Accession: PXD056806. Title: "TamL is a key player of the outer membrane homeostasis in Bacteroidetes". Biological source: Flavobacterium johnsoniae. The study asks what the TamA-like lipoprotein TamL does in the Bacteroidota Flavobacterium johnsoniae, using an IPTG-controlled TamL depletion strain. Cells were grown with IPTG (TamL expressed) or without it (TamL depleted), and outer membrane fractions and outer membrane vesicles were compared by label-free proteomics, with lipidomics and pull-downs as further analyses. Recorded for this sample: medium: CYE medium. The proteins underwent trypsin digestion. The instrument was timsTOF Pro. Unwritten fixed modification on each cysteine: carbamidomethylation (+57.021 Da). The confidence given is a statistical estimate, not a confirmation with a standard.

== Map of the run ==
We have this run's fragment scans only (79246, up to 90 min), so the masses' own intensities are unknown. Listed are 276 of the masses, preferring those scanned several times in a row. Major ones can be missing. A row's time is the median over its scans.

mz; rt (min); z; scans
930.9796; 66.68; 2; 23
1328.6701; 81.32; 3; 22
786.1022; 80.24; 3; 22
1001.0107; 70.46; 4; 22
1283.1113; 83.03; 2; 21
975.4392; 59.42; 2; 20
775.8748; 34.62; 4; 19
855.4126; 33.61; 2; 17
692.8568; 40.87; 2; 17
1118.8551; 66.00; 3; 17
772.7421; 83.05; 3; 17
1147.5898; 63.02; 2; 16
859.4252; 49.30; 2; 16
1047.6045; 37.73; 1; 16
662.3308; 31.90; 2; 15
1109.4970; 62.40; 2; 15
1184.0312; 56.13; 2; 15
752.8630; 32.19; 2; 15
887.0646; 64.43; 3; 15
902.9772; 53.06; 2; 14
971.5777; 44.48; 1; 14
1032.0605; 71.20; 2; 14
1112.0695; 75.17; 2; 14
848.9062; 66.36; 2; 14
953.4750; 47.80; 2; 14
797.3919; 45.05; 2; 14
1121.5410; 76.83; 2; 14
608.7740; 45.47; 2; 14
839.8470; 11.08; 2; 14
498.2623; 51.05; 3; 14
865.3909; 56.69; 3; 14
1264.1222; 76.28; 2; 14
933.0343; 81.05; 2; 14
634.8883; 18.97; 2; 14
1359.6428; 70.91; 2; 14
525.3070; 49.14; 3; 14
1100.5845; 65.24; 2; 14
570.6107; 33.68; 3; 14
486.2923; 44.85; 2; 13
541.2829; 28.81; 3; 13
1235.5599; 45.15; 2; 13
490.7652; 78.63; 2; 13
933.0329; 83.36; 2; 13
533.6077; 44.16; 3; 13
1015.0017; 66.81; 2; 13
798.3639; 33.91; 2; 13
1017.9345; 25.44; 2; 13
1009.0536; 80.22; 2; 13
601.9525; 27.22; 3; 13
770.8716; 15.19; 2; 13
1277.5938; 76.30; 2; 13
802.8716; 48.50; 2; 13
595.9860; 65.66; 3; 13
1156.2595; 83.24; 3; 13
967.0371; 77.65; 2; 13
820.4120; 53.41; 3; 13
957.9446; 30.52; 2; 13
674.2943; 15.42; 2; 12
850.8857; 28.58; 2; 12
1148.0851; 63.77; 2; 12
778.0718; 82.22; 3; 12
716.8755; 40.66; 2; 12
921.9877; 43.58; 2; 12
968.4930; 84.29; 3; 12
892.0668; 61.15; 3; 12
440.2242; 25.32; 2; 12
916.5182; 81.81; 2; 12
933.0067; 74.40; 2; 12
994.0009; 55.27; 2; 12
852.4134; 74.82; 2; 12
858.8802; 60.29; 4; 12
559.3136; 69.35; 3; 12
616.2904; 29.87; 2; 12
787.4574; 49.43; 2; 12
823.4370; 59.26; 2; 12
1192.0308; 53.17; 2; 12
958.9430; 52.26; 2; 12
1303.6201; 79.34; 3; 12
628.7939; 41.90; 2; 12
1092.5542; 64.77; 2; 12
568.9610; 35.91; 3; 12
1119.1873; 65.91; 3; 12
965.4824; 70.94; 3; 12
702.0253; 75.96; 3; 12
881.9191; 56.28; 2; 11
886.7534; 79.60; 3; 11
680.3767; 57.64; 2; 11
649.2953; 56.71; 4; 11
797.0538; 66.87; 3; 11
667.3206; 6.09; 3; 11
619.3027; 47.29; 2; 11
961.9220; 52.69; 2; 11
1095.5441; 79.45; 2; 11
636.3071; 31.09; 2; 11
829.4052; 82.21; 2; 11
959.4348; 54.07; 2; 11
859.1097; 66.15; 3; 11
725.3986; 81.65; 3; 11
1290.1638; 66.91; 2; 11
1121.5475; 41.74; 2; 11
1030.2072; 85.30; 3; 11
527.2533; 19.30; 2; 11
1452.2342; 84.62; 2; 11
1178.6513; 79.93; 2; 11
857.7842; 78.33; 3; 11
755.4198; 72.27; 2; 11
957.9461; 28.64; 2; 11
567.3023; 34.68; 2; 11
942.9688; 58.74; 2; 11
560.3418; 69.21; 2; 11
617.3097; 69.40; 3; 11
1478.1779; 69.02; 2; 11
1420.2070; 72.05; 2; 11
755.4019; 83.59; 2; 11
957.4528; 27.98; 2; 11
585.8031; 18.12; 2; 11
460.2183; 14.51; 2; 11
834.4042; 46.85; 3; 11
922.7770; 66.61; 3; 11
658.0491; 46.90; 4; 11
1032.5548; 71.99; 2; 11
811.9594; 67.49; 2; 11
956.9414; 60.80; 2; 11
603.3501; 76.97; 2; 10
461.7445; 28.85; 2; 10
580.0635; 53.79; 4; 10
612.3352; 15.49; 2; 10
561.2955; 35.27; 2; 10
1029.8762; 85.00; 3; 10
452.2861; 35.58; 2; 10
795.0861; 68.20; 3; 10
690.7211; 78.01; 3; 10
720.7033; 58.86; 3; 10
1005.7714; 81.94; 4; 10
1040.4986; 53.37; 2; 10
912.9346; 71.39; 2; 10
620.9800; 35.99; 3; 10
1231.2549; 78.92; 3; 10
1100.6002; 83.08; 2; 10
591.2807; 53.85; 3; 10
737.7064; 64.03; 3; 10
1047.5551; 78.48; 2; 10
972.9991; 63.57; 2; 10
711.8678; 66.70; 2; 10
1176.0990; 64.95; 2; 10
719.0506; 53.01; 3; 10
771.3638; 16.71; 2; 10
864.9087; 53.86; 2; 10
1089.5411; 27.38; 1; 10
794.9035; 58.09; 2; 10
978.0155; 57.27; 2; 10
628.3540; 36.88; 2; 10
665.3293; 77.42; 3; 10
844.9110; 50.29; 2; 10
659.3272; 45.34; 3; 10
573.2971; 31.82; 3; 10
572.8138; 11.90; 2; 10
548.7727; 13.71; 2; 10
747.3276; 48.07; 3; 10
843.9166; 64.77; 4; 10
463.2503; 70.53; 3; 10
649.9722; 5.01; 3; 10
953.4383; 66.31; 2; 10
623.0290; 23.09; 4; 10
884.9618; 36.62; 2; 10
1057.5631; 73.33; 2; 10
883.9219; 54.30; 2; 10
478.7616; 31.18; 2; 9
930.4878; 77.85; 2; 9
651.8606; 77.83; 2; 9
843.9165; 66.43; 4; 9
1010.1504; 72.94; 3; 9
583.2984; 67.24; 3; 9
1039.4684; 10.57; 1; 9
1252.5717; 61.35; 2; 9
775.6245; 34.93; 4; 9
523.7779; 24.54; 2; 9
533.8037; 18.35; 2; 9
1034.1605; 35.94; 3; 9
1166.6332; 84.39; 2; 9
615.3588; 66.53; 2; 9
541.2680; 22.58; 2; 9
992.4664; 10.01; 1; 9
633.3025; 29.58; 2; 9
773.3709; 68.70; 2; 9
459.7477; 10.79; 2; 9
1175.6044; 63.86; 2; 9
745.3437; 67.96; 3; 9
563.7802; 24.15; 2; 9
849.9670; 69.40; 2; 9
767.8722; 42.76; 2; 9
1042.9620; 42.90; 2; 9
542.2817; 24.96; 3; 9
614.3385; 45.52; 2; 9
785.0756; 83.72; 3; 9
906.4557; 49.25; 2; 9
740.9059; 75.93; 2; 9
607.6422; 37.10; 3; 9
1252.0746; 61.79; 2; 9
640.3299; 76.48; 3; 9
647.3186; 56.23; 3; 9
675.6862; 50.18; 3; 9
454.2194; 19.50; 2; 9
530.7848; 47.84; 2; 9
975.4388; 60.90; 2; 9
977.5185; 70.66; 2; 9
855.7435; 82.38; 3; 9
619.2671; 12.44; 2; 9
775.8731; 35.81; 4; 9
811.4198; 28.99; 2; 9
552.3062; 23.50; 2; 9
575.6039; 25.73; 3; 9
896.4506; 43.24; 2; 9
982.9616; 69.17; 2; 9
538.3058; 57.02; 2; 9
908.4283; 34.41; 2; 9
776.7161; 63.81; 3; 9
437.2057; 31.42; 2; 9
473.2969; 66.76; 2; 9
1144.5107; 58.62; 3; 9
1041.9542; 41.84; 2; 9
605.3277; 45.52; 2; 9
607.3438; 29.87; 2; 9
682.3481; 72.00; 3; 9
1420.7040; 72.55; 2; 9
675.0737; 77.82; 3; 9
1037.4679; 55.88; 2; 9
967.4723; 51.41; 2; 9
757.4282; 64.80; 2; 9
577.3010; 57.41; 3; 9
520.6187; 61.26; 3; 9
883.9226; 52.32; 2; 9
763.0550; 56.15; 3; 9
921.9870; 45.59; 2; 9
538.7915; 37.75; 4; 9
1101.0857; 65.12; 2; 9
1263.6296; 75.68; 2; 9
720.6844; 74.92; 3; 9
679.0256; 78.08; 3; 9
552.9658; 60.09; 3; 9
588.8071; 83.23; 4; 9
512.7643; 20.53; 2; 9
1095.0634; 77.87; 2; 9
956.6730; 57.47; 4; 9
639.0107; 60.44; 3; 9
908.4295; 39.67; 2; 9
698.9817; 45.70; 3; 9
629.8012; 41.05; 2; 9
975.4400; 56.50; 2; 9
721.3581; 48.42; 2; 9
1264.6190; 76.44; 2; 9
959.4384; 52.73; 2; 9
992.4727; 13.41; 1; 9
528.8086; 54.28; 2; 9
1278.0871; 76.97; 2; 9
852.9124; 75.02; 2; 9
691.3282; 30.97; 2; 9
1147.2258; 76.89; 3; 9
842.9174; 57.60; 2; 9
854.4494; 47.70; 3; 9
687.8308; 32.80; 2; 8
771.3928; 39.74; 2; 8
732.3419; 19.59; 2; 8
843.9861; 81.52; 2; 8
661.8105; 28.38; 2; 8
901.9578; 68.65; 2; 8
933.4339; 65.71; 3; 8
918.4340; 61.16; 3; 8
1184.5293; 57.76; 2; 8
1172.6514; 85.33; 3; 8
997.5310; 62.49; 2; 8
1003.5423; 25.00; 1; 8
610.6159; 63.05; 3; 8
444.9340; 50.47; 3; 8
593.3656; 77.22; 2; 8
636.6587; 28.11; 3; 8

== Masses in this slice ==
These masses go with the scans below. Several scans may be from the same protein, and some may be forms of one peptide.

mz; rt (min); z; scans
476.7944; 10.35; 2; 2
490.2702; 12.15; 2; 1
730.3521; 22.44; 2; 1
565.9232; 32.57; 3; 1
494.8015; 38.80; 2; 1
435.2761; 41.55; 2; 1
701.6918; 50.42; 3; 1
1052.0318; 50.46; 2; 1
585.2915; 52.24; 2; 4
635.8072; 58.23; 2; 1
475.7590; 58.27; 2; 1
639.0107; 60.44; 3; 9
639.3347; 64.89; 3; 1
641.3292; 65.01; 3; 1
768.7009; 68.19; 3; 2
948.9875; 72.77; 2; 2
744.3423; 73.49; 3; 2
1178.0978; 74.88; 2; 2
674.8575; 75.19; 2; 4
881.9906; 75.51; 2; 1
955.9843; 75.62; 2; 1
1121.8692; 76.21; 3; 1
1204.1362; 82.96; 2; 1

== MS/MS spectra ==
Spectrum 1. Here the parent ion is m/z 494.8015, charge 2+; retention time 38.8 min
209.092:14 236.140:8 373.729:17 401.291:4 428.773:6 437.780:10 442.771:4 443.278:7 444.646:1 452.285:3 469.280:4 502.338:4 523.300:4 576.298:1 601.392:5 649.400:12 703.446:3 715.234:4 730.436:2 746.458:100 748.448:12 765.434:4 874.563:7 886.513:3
Peaks accounted for:
y6 746.458
y6++ 373.729
y5 649.400
y7++ 437.780
y7 874.563
y7-H2O++ 428.773
y3 401.291
y4 502.338
First choice: NKPFTLLR [high]
Source protein: Murein DD-endopeptidase MepM and murein hydrolase activator NlpD, contain LysM domain (SAMN05444388_10982, A0A1M5S0G3)

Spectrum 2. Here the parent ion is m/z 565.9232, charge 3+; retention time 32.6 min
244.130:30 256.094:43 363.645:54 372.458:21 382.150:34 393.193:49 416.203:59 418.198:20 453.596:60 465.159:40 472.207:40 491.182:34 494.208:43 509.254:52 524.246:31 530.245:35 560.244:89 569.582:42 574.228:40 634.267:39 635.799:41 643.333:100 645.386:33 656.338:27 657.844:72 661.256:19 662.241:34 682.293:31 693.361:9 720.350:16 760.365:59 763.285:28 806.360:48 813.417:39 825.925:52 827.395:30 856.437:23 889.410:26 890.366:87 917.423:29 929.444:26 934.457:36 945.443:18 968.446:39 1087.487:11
Peaks accounted for:
y5 643.333
precursor-NH3+++ 560.244
b8 890.366
y8-H2O++ 509.254
y3 393.193
b5 574.228
y7 934.457
y4 530.245
y7-NH3 917.423
b6 661.256
First choice: HN[Deamidated]GTYSTQYLHMSR [fairly high]
Source protein: Murein DD-endopeptidase MepM and murein hydrolase activator NlpD, contain LysM domain (SAMN05444388_10982, A0A1M5S0G3)

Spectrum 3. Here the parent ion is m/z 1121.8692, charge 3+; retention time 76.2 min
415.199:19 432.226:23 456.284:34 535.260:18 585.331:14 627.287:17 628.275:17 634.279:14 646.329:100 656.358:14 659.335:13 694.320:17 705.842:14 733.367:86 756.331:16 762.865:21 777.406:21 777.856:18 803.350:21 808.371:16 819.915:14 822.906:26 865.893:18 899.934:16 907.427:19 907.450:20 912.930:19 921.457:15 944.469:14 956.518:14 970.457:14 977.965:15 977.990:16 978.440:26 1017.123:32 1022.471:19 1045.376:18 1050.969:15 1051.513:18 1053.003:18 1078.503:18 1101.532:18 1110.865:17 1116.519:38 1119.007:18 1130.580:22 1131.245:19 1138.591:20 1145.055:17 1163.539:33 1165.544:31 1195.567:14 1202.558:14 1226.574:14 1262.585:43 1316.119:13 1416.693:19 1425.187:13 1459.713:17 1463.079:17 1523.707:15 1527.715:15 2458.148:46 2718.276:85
Peaks accounted for:
y5 646.329
y6 733.367
b25 2718.276
y11 1262.585
int. KDLV 456.284
y10 1163.539
int. NTAQ 415.199
b8 907.427
b9 1022.471
b19++ 1051.513
b6-H2O 627.287
b6-NH3 628.275
y26++ 1459.713
b7 808.371
b18++ 977.965
y14 1523.707
y8-NH3 944.469
b24++ 1316.119
First choice: VMNTAQYVDYEKDLVAGGFVSDDISNWQAK [fairly high]
Source protein: SusC-like TonB-dependent receptor (Fjoh_3945, A5FCW4)

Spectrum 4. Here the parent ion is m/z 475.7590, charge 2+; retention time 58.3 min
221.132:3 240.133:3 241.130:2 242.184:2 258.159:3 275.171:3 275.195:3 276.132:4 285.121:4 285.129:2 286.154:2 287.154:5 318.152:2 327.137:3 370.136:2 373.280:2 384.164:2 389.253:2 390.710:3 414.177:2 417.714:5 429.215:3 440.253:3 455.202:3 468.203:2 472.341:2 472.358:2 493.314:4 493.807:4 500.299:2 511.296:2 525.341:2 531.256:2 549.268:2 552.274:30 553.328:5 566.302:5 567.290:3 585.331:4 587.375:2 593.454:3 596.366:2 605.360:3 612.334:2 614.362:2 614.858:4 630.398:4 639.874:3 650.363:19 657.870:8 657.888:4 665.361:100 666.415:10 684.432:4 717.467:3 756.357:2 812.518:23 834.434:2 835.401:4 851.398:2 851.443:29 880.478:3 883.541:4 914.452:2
Peaks accounted for:
y5 665.361
y4 552.274
y6 851.443
y6-NH3++ 417.714
a2 258.159
b2 286.154
First choice: VWLYDRV [medium]
Source protein: histidine kinase (SAMN05444388_104230, A0A1M5MNF0), if the peptide is right

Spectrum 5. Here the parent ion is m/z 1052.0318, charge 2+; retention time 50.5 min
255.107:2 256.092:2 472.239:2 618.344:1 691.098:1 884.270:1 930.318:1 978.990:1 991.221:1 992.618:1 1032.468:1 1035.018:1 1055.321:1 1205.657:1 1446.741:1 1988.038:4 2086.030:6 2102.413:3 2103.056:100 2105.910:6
Peaks accounted for:
precursor 2103.056
y19 1988.038
b5 472.239
b3-H2O 256.092
y5 618.344
y13 1446.741
First choice: DGTVVNANQGISTIDKDDLK [fairly high]
Source protein: SusC-like TonB-dependent receptor (Fjoh_3945, A5FCW4)

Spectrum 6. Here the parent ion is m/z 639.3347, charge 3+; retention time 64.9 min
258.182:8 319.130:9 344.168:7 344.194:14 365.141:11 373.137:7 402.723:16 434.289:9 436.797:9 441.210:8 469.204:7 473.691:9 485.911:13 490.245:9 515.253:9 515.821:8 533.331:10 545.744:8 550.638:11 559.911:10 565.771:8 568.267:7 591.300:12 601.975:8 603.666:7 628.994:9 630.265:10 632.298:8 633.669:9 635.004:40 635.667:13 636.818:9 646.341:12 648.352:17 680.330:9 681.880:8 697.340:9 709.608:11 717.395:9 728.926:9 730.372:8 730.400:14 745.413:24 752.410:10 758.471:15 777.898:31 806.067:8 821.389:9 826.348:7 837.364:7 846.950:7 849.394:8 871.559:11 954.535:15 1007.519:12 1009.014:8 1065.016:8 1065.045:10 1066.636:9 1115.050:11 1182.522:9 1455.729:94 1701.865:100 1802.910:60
Peaks accounted for:
y15 1701.865
y13 1455.729
y16 1802.910
y14++ 777.898
y12++ 648.352
y7 758.471
b3-H2O 344.194
y8 871.559
y10++ 533.331
precursor-NH3+++ 633.669
b15++ 821.389
y2-NH3 258.182
First choice: ITFVCN[Deamidated]DGHLIADAIKK [fairly high]
Source protein: Thioesterase (SAMN05444388_103175, A0A1M5KQW3)

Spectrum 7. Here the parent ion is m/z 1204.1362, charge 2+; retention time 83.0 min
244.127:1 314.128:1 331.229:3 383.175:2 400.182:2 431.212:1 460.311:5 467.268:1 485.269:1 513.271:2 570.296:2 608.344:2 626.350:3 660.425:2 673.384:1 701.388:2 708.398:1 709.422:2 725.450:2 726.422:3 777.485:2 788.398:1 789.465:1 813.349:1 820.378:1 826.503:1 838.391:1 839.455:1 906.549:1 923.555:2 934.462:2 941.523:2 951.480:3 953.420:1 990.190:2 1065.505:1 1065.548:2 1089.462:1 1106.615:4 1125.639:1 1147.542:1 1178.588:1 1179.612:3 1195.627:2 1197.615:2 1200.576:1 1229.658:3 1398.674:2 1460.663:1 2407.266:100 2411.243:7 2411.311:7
Peaks accounted for:
y4 460.311
y11 1229.658
b10 951.480
b8 701.388
precursor-NH3++ 1195.627
y6 660.425
b3 244.127
a8 673.384
b12 1178.588
b9 788.398
y7 789.465
First choice: GVSGSSILSYLNPDDIESITVLK [fairly high]
Source protein: SusC-like TonB-dependent receptor (Fjoh_3945, A5FCW4)

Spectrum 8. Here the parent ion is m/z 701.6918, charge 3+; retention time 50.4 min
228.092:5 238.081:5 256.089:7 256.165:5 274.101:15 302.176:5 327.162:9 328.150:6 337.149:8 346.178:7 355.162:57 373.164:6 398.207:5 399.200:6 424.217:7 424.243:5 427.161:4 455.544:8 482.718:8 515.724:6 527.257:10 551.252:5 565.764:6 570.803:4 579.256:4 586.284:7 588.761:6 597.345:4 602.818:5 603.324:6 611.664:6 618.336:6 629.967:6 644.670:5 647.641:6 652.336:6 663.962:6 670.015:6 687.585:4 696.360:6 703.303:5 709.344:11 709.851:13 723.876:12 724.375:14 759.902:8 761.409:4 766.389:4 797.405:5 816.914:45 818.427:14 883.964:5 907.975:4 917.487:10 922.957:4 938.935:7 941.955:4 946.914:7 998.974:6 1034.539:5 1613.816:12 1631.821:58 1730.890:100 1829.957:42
Peaks accounted for:
y16 1730.890
y15 1631.821
b4-H2O 355.162
y17 1829.957
b3 274.101
y13++ 13C 724.375
y13++ 723.876
b16 1613.816
b6 586.284
b3-H2O 256.089
int. VNAN 399.200
y11++ 13C 603.324
y5 618.336
y9 1034.539
y11++ 602.818
First choice: DGTVVNANQGISTIDKDDLK [fairly high]
Source protein: SusC-like TonB-dependent receptor (Fjoh_3945, A5FCW4)

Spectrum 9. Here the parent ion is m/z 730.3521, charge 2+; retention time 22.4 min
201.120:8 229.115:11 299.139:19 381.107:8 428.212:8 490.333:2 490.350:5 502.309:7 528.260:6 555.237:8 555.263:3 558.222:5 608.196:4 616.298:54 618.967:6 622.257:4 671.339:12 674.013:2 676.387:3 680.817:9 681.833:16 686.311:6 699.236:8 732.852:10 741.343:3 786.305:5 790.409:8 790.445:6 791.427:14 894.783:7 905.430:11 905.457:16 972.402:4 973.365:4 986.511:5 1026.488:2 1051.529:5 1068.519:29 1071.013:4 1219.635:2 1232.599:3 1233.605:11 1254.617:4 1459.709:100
Peaks accounted for:
y10++ 616.298
y9 1068.519
y8 905.457
b2 229.115
y11++ 680.817
b4 555.237
a2 201.120
y7 790.445
First choice: VEYYDDEGKTLK [fairly high]
Source protein: Murein DD-endopeptidase MepM and murein hydrolase activator NlpD, contain LysM domain (SAMN05444388_10982, A0A1M5S0G3)

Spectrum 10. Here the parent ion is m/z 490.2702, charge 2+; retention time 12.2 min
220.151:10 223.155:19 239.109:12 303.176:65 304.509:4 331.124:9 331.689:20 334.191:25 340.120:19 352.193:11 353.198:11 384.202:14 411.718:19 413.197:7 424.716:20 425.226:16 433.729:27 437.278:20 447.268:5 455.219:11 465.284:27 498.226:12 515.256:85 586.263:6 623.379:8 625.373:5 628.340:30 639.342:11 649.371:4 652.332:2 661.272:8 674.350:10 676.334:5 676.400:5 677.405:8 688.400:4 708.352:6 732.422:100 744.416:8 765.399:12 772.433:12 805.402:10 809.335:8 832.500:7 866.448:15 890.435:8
Peaks accounted for:
y4 515.256
y2 303.176
y5 628.340
y7++ 433.729
b4 465.284
b3-H2O 334.191
y7-H2O++ 424.716
y7 866.448
y6 765.399
y4-NH3 498.226
b3 352.193
b4-H2O 447.268
First choice: ITHLPDQR [high]
Source protein: DUF1349 domain-containing protein (Fjoh_4481, A5FBD2)

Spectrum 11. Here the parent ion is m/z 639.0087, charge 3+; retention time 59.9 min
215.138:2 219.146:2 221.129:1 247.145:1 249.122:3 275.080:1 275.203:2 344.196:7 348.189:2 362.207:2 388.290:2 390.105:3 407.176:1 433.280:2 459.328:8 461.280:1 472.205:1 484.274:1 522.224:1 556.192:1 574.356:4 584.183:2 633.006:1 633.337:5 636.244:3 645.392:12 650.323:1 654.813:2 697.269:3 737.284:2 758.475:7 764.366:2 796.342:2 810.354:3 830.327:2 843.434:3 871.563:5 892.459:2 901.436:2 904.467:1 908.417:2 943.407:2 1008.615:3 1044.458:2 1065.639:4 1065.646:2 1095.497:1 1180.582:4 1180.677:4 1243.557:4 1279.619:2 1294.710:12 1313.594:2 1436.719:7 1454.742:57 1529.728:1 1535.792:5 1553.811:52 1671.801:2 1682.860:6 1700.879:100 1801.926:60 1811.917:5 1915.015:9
Relative to scan 6, the neutral mass is about 0.98 Da lighter. The peaks in common include scan 6's y7 and y8. Moved by the same mass: that scan's y13 to 1454.742, y15 to 1700.879, y16 to 1801.926.
Peaks accounted for:
y15 1700.879
y16 1801.926
y13 1454.742
y14 1553.811
y12 1294.710
y6 645.392
precursor 1915.015
y4 459.328
y13-H2O 1436.719
b3-H2O 344.196
y7 758.475
y15-H2O 1682.860
y14-H2O 1535.792
precursor-NH3+++ 633.337
y8 871.563
y5 574.356
y10 1065.639
y11 1180.677
int. TF 249.122
y9 1008.615
int. CND 390.105
b3 362.207
b2 215.138
y16-H2O++ 892.459
y2 275.203
b9 1044.458
b14++ 764.366
a4 433.280
int. TFV 348.189
y3 388.290
int. TF-CO 221.129
int. CN 275.080
int. FVC 407.176
b4 461.280
precursor-H2O+++ 633.006
int. FV 247.145
First choice: ITFVCNDGHLIADAIKK [high]
Source protein: Thioesterase (SAMN05444388_103175, A0A1M5KQW3)

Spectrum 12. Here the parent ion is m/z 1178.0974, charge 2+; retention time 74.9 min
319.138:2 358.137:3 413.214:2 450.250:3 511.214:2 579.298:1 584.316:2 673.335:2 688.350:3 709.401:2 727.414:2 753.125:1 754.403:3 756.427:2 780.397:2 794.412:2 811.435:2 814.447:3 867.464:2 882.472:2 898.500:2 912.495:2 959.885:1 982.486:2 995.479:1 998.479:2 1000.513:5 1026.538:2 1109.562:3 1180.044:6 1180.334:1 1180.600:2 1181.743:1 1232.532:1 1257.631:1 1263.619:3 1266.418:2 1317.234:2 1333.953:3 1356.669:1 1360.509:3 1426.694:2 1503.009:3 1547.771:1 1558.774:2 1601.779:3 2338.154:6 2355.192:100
Peaks accounted for:
precursor 2355.192
b7 754.403
y14 1601.779
y3 450.250
y18-H2O++ 998.479
y12-NH3 1426.694
b10-NH3 982.486
b15-H2O 1558.774
b8 811.435
b9 912.495
b8-NH3 794.412
y11 1356.669
y8 995.479
y4 579.298
First choice: ILDNQAVGTSTFLDTTVEFQR [fairly high]
Source protein: a variant or close relative of Uncharacterized protein (SAMN05444388_108163, A0A1M5RIA7)

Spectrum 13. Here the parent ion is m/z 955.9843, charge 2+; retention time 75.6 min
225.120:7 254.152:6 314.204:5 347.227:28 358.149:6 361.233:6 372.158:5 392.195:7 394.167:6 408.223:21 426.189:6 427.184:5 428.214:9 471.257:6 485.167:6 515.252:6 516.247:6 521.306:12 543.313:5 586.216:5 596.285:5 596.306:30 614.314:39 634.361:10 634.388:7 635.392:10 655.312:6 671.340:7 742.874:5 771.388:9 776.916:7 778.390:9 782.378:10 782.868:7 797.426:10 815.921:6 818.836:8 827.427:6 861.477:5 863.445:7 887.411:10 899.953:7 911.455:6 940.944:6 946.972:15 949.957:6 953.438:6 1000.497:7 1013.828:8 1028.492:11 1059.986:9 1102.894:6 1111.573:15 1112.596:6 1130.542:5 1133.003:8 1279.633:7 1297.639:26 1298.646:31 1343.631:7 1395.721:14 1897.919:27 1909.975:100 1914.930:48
Peaks accounted for:
b7 614.314
y12 13C 1298.646
b7-H2O 596.306
y3 347.227
y12 1297.639
y10 1111.573
precursor-H2O++ 946.972
y6 634.361
y7 797.426
b9-H2O 782.378
b10 887.411
b5 428.214
y12-H2O 1279.633
b8 671.340
b11 1000.497
b6 515.252
y8 911.455
y16++ 827.427
First choice: ADALGSVGESLNYMGVSLK [high]
Source protein: histidine kinase (SAMN05444388_104230, A0A1M5MNF0)

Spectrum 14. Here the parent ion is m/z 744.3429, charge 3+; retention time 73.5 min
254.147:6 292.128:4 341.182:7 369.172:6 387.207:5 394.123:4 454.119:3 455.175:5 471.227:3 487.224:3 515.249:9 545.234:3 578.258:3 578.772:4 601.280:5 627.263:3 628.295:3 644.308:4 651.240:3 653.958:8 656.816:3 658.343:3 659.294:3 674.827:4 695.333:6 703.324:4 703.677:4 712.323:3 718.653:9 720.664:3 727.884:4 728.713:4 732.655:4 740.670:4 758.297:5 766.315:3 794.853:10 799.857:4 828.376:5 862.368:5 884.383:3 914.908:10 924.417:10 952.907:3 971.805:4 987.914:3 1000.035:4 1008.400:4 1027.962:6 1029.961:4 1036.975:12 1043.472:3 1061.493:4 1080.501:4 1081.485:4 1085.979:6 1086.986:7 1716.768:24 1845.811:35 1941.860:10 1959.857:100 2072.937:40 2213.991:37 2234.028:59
Peaks accounted for:
y16 1959.857
y17 2072.937
y15 1845.811
y14 1716.768
y17++ 1036.975
y13++ 794.853
y16-H2O 1941.860
y15-NH3++ 914.908
b5 515.249
y16+++ 653.958
b3-H2O 254.147
y6 695.333
b4-NH3 369.172
y17-H2O++ 1027.962
y18++ 1080.501
b12++ 703.324
y18+++ 720.664
y9-NH3 1043.472
y8++ 487.224
First choice: ASLNEQDYLHSFMSTMTQK [high]
Source protein: Methyl-accepting chemotaxis protein (SAMN05444388_11045, A0A1M5SLD1)

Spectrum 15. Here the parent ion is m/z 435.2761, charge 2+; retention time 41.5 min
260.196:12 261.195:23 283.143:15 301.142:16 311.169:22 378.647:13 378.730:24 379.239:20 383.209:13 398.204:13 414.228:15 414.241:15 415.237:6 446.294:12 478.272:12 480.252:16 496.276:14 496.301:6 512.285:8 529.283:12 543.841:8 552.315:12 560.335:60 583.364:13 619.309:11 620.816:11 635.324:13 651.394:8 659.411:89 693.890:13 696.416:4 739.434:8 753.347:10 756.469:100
Peaks accounted for:
y7 756.469
y6 659.411
y5 560.335
y7++ 378.730
int. PVN 311.169
y2 260.196
y4 446.294
y7-NH3 739.434
First choice: LPVNSVLK [high]
Source protein: Methyl-accepting chemotaxis protein (SAMN05444388_11045, A0A1M5SLD1)

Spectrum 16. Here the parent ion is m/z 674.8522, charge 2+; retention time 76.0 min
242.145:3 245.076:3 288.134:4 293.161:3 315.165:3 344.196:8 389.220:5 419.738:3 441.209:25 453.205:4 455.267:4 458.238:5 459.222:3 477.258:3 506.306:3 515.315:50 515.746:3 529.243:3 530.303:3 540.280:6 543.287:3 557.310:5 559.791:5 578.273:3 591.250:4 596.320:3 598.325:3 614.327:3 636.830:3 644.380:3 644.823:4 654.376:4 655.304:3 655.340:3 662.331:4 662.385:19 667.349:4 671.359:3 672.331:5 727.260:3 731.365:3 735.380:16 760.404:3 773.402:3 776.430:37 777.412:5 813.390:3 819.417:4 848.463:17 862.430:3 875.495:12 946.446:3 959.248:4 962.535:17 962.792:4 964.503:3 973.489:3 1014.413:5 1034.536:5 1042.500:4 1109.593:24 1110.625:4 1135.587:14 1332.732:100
Peaks accounted for:
y7 848.463
y6 735.380
y9 1135.587
y8 1034.536
b3 315.165
y4 506.306
b5-H2O 596.320
b5 614.327
First choice: NVTWLNDLAFR [fairly high]
Source protein: SusC-like TonB-dependent receptor (Fjoh_3945, A5FCW4)

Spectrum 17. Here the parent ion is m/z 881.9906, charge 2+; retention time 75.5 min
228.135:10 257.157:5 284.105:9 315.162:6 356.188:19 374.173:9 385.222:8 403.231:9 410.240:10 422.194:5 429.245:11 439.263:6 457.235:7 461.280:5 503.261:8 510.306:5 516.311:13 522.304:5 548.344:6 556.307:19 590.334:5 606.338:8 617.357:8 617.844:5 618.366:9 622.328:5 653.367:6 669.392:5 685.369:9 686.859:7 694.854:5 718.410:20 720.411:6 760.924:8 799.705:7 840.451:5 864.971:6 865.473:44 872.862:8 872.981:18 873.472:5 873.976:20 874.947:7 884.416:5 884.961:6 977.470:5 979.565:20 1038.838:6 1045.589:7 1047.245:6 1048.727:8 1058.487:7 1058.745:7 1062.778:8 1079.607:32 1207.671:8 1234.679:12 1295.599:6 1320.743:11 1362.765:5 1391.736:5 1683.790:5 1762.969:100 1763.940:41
Peaks accounted for:
precursor 1762.969
y7 865.473
y9 1079.607
y6 718.410
b4 356.188
b6 556.307
precursor-H2O++ 872.981
y4 516.311
y11 1320.743
b2 228.135
y3 403.231
y10 1207.671
y5 617.357
precursor-NH3++ 873.472
a3 257.157
First choice: VQGASLQTLFTTIQQK [high]
Source protein: SusC-like TonB-dependent receptor (Fjoh_3945, A5FCW4)

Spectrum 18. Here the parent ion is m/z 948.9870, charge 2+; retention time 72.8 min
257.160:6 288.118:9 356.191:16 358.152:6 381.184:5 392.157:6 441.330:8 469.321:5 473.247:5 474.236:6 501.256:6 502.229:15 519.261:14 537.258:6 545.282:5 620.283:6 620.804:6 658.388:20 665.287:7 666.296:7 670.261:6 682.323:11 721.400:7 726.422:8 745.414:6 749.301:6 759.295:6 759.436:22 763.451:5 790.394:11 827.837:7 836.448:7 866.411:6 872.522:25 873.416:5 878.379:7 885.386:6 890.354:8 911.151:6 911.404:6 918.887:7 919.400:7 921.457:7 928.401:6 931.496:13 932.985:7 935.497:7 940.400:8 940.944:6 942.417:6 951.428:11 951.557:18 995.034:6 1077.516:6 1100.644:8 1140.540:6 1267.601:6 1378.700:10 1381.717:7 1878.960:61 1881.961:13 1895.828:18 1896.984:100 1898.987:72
Peaks accounted for:
precursor 1896.984
y8 872.522
y7 759.436
y6 658.388
b3 356.191
b4-NH3 502.229
b4 519.261
b5 682.323
y12 1378.700
y10 1100.644
b5-NH3 665.287
y2-H2O 257.160
First choice: QNIYYDDLITGNVLQK [fairly high]
Source protein: GH3 auxin-responsive promoter (SAMN05444388_101920, A0A1M5HMD0)

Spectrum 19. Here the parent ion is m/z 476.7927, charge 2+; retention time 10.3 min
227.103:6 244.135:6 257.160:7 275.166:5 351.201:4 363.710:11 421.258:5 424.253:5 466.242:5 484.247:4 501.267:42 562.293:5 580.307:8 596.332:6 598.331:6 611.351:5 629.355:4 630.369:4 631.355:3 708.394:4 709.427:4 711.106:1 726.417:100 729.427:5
Peaks accounted for:
y6 726.417
y4 501.267
y6++ 363.710
int. PKPEQ 580.307
y2-H2O 257.160
int. PE 227.103
y5-H2O 611.351
y2 275.166
y5 629.355
y6-H2O 708.394
y4-NH3 484.247
First choice: IIPKPEQK [high]
Source protein: Sugar (Glycoside-Pentoside-Hexuronide) transporter (SAMN05444388_12213, A0A1M5W2C2)

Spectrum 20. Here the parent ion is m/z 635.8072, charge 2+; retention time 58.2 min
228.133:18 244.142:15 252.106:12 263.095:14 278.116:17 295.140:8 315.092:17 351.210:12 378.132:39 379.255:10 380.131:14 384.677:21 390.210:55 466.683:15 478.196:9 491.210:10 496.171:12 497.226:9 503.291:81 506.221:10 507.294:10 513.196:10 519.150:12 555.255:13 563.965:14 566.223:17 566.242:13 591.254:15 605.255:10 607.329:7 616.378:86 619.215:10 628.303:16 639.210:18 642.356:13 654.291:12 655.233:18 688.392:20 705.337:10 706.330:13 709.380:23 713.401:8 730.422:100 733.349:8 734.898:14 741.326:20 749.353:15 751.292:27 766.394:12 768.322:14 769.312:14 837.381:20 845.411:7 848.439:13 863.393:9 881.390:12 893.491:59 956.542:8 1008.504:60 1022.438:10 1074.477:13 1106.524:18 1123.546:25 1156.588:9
Peaks accounted for:
y7 730.422
y6 616.378
y5 503.291
y9 1008.504
y8 893.491
y4 390.210
b3 378.132
b6-NH3 751.292
y10 1123.546
int. NL 228.133
b5 655.233
y10-NH3 1106.524
int. YN 278.116
y2-H2O 244.142
b6 768.322
b7 881.390
int. DYNL 506.221
b7-H2O 863.393
y7-NH3 713.401
First choice: FDDYNLLGASR [high]
Source protein: SusC-like TonB-dependent receptor (Fjoh_3945, A5FCW4)

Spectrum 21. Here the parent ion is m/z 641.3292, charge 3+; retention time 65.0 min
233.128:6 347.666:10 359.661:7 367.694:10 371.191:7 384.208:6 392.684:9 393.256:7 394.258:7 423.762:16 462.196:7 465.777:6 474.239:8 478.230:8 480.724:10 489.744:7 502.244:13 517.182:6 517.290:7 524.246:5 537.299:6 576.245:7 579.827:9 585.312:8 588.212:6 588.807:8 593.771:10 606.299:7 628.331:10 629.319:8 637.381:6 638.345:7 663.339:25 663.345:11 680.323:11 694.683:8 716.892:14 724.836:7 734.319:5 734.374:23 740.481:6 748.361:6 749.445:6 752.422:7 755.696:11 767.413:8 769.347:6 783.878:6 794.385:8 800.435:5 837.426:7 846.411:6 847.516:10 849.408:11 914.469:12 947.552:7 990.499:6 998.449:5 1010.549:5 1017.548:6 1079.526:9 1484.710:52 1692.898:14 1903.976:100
Peaks accounted for:
y13 1484.710
y7 734.374
b8-H2O 914.469
y6 663.345
y7++ 367.694
b7-H2O 767.413
y14-NH3++ 783.878
y9 990.499
First choice: QPLVFEAFQQADGSTKR [fairly high]
Source protein: histidine kinase (SAMN05444388_104230, A0A1M5MNF0)

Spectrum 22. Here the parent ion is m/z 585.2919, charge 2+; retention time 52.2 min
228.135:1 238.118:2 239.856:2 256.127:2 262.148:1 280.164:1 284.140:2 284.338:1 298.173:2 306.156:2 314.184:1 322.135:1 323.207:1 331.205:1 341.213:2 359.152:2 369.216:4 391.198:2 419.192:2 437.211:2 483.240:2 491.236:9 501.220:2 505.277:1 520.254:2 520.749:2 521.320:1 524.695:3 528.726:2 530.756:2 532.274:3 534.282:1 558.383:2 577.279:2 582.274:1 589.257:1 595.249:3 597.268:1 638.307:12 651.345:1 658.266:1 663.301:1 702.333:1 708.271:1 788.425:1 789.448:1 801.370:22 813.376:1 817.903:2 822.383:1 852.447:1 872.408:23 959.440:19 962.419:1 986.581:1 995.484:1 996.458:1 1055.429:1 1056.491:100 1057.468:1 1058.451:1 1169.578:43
Peaks accounted for:
y9 1056.491
precursor 1169.578
y7 872.408
y6 801.370
y8 959.440
y5 638.307
y4 491.236
b4 369.216
b5 532.274
b3 298.173
int. PSA-H2O 238.118
int. PSAY 419.192
int. PSA 256.127
y3 331.205
y3-NH3 314.184
b3-H2O 280.164
First choice: LPSAYFCGVR [high]
Source protein: Thioesterase (SAMN05444388_103175, A0A1M5KQW3)

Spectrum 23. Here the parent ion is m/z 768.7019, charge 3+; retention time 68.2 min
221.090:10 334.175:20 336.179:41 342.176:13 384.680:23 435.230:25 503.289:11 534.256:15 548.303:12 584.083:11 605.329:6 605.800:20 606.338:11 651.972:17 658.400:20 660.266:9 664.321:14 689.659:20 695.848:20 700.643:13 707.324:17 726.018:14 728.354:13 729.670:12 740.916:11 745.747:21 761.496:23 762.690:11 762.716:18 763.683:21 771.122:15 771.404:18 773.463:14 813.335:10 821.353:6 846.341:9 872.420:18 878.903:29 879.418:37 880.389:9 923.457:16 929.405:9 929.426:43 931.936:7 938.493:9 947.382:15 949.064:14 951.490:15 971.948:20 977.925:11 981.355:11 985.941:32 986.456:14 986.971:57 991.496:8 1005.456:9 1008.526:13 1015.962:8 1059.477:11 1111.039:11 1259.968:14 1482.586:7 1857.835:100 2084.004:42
Peaks accounted for:
y16 1857.835
y16++ 929.426
y18 2084.004
y17++ 985.941
y15++ 878.903
b3 334.175
y11++ 664.321
y12++ 728.354
b5 548.303
precursor-H2O+++ 762.690
b2 221.090
b6 605.329
First choice: GYLLTGDEQFVDRFNDSEAK [fairly high]
Source protein: histidine kinase (SAMN05444388_104230, A0A1M5MNF0)

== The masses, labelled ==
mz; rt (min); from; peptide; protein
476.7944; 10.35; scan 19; IIPKPEQK; Sugar (Glycoside-Pentoside-Hexuronide) transporter (A0A1M5W2C2)
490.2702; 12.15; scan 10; ITHLPDQR; DUF1349 domain-containing protein (A5FBD2)
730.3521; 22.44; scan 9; VEYYDDEGKTLK; Murein DD-endopeptidase MepM and murein hydrolase activator NlpD, contain LysM domain (A0A1M5S0G3)
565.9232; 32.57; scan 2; HN[Deamidated]GTYSTQYLHMSR; Murein DD-endopeptidase MepM and murein hydrolase activator NlpD, contain LysM domain (A0A1M5S0G3)
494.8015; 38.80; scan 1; NKPFTLLR; Murein DD-endopeptidase MepM and murein hydrolase activator NlpD, contain LysM domain (A0A1M5S0G3)
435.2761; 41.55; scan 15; LPVNSVLK; Methyl-accepting chemotaxis protein (A0A1M5SLD1)
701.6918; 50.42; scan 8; DGTVVNANQGISTIDKDDLK; SusC-like TonB-dependent receptor (A5FCW4)
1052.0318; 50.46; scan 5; DGTVVNANQGISTIDKDDLK; SusC-like TonB-dependent receptor (A5FCW4)
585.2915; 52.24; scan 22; LPSAYFCGVR; Thioesterase (A0A1M5KQW3)
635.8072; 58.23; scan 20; FDDYNLLGASR; SusC-like TonB-dependent receptor (A5FCW4)
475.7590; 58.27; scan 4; VWLYDRV (uncertain); histidine kinase (A0A1M5MNF0), if the peptide is right
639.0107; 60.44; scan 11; ITFVCNDGHLIADAIKK; Thioesterase (A0A1M5KQW3)
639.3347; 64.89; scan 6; ITFVCN[Deamidated]DGHLIADAIKK; Thioesterase (A0A1M5KQW3)
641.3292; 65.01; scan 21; QPLVFEAFQQADGSTKR; histidine kinase (A0A1M5MNF0)
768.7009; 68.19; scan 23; GYLLTGDEQFVDRFNDSEAK; histidine kinase (A0A1M5MNF0)
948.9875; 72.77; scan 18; QNIYYDDLITGNVLQK; GH3 auxin-responsive promoter (A0A1M5HMD0)
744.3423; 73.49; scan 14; ASLNEQDYLHSFMSTMTQK; Methyl-accepting chemotaxis protein (A0A1M5SLD1)
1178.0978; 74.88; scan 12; ILDNQAVGTSTFLDTTVEFQR; a variant or close relative of Uncharacterized protein (A0A1M5RIA7)
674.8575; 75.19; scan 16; NVTWLNDLAFR; SusC-like TonB-dependent receptor (A5FCW4)
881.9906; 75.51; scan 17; VQGASLQTLFTTIQQK; SusC-like TonB-dependent receptor (A5FCW4)
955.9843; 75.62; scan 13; ADALGSVGESLNYMGVSLK; histidine kinase (A0A1M5MNF0)
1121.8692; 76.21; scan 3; VMNTAQYVDYEKDLVAGGFVSDDISNWQAK; SusC-like TonB-dependent receptor (A5FCW4)
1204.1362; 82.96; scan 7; GVSGSSILSYLNPDDIESITVLK; SusC-like TonB-dependent receptor (A5FCW4)

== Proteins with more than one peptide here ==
- Scans 1, 2 and 9: 3 peptides of Murein DD-endopeptidase MepM and murein hydrolase activator NlpD, contain LysM domain (SAMN05444388_10982, A0A1M5S0G3). These scans cover residues 91-98, 234-245 and 315-328 of its 406 residues.
- Scans 3, 5, 7, 8, 16, 17 and 20: 6 peptides of SusC-like TonB-dependent receptor (Fjoh_3945, A5FCW4). These scans cover residues 53-68, 303-325, 375-404, 770-780, 804-814 and 996-1015 of its 1189 residues.
- Scans 6, 11 and 22: 2 peptides of Thioesterase (SAMN05444388_103175, A0A1M5KQW3). These scans cover residues 16-25 and 98-114 of its 150 residues.
- Scans 13, 21 and 23: 3 peptides of histidine kinase (SAMN05444388_104230, A0A1M5MNF0). These scans cover residues 67-86, 250-268 and 687-703 of its 1189 residues. Scan 4 may belong here too.
- Scans 14 and 15: 2 peptides of Methyl-accepting chemotaxis protein (SAMN05444388_11045, A0A1M5SLD1). These scans cover residues 5-23 and 233-240 of its 284 residues.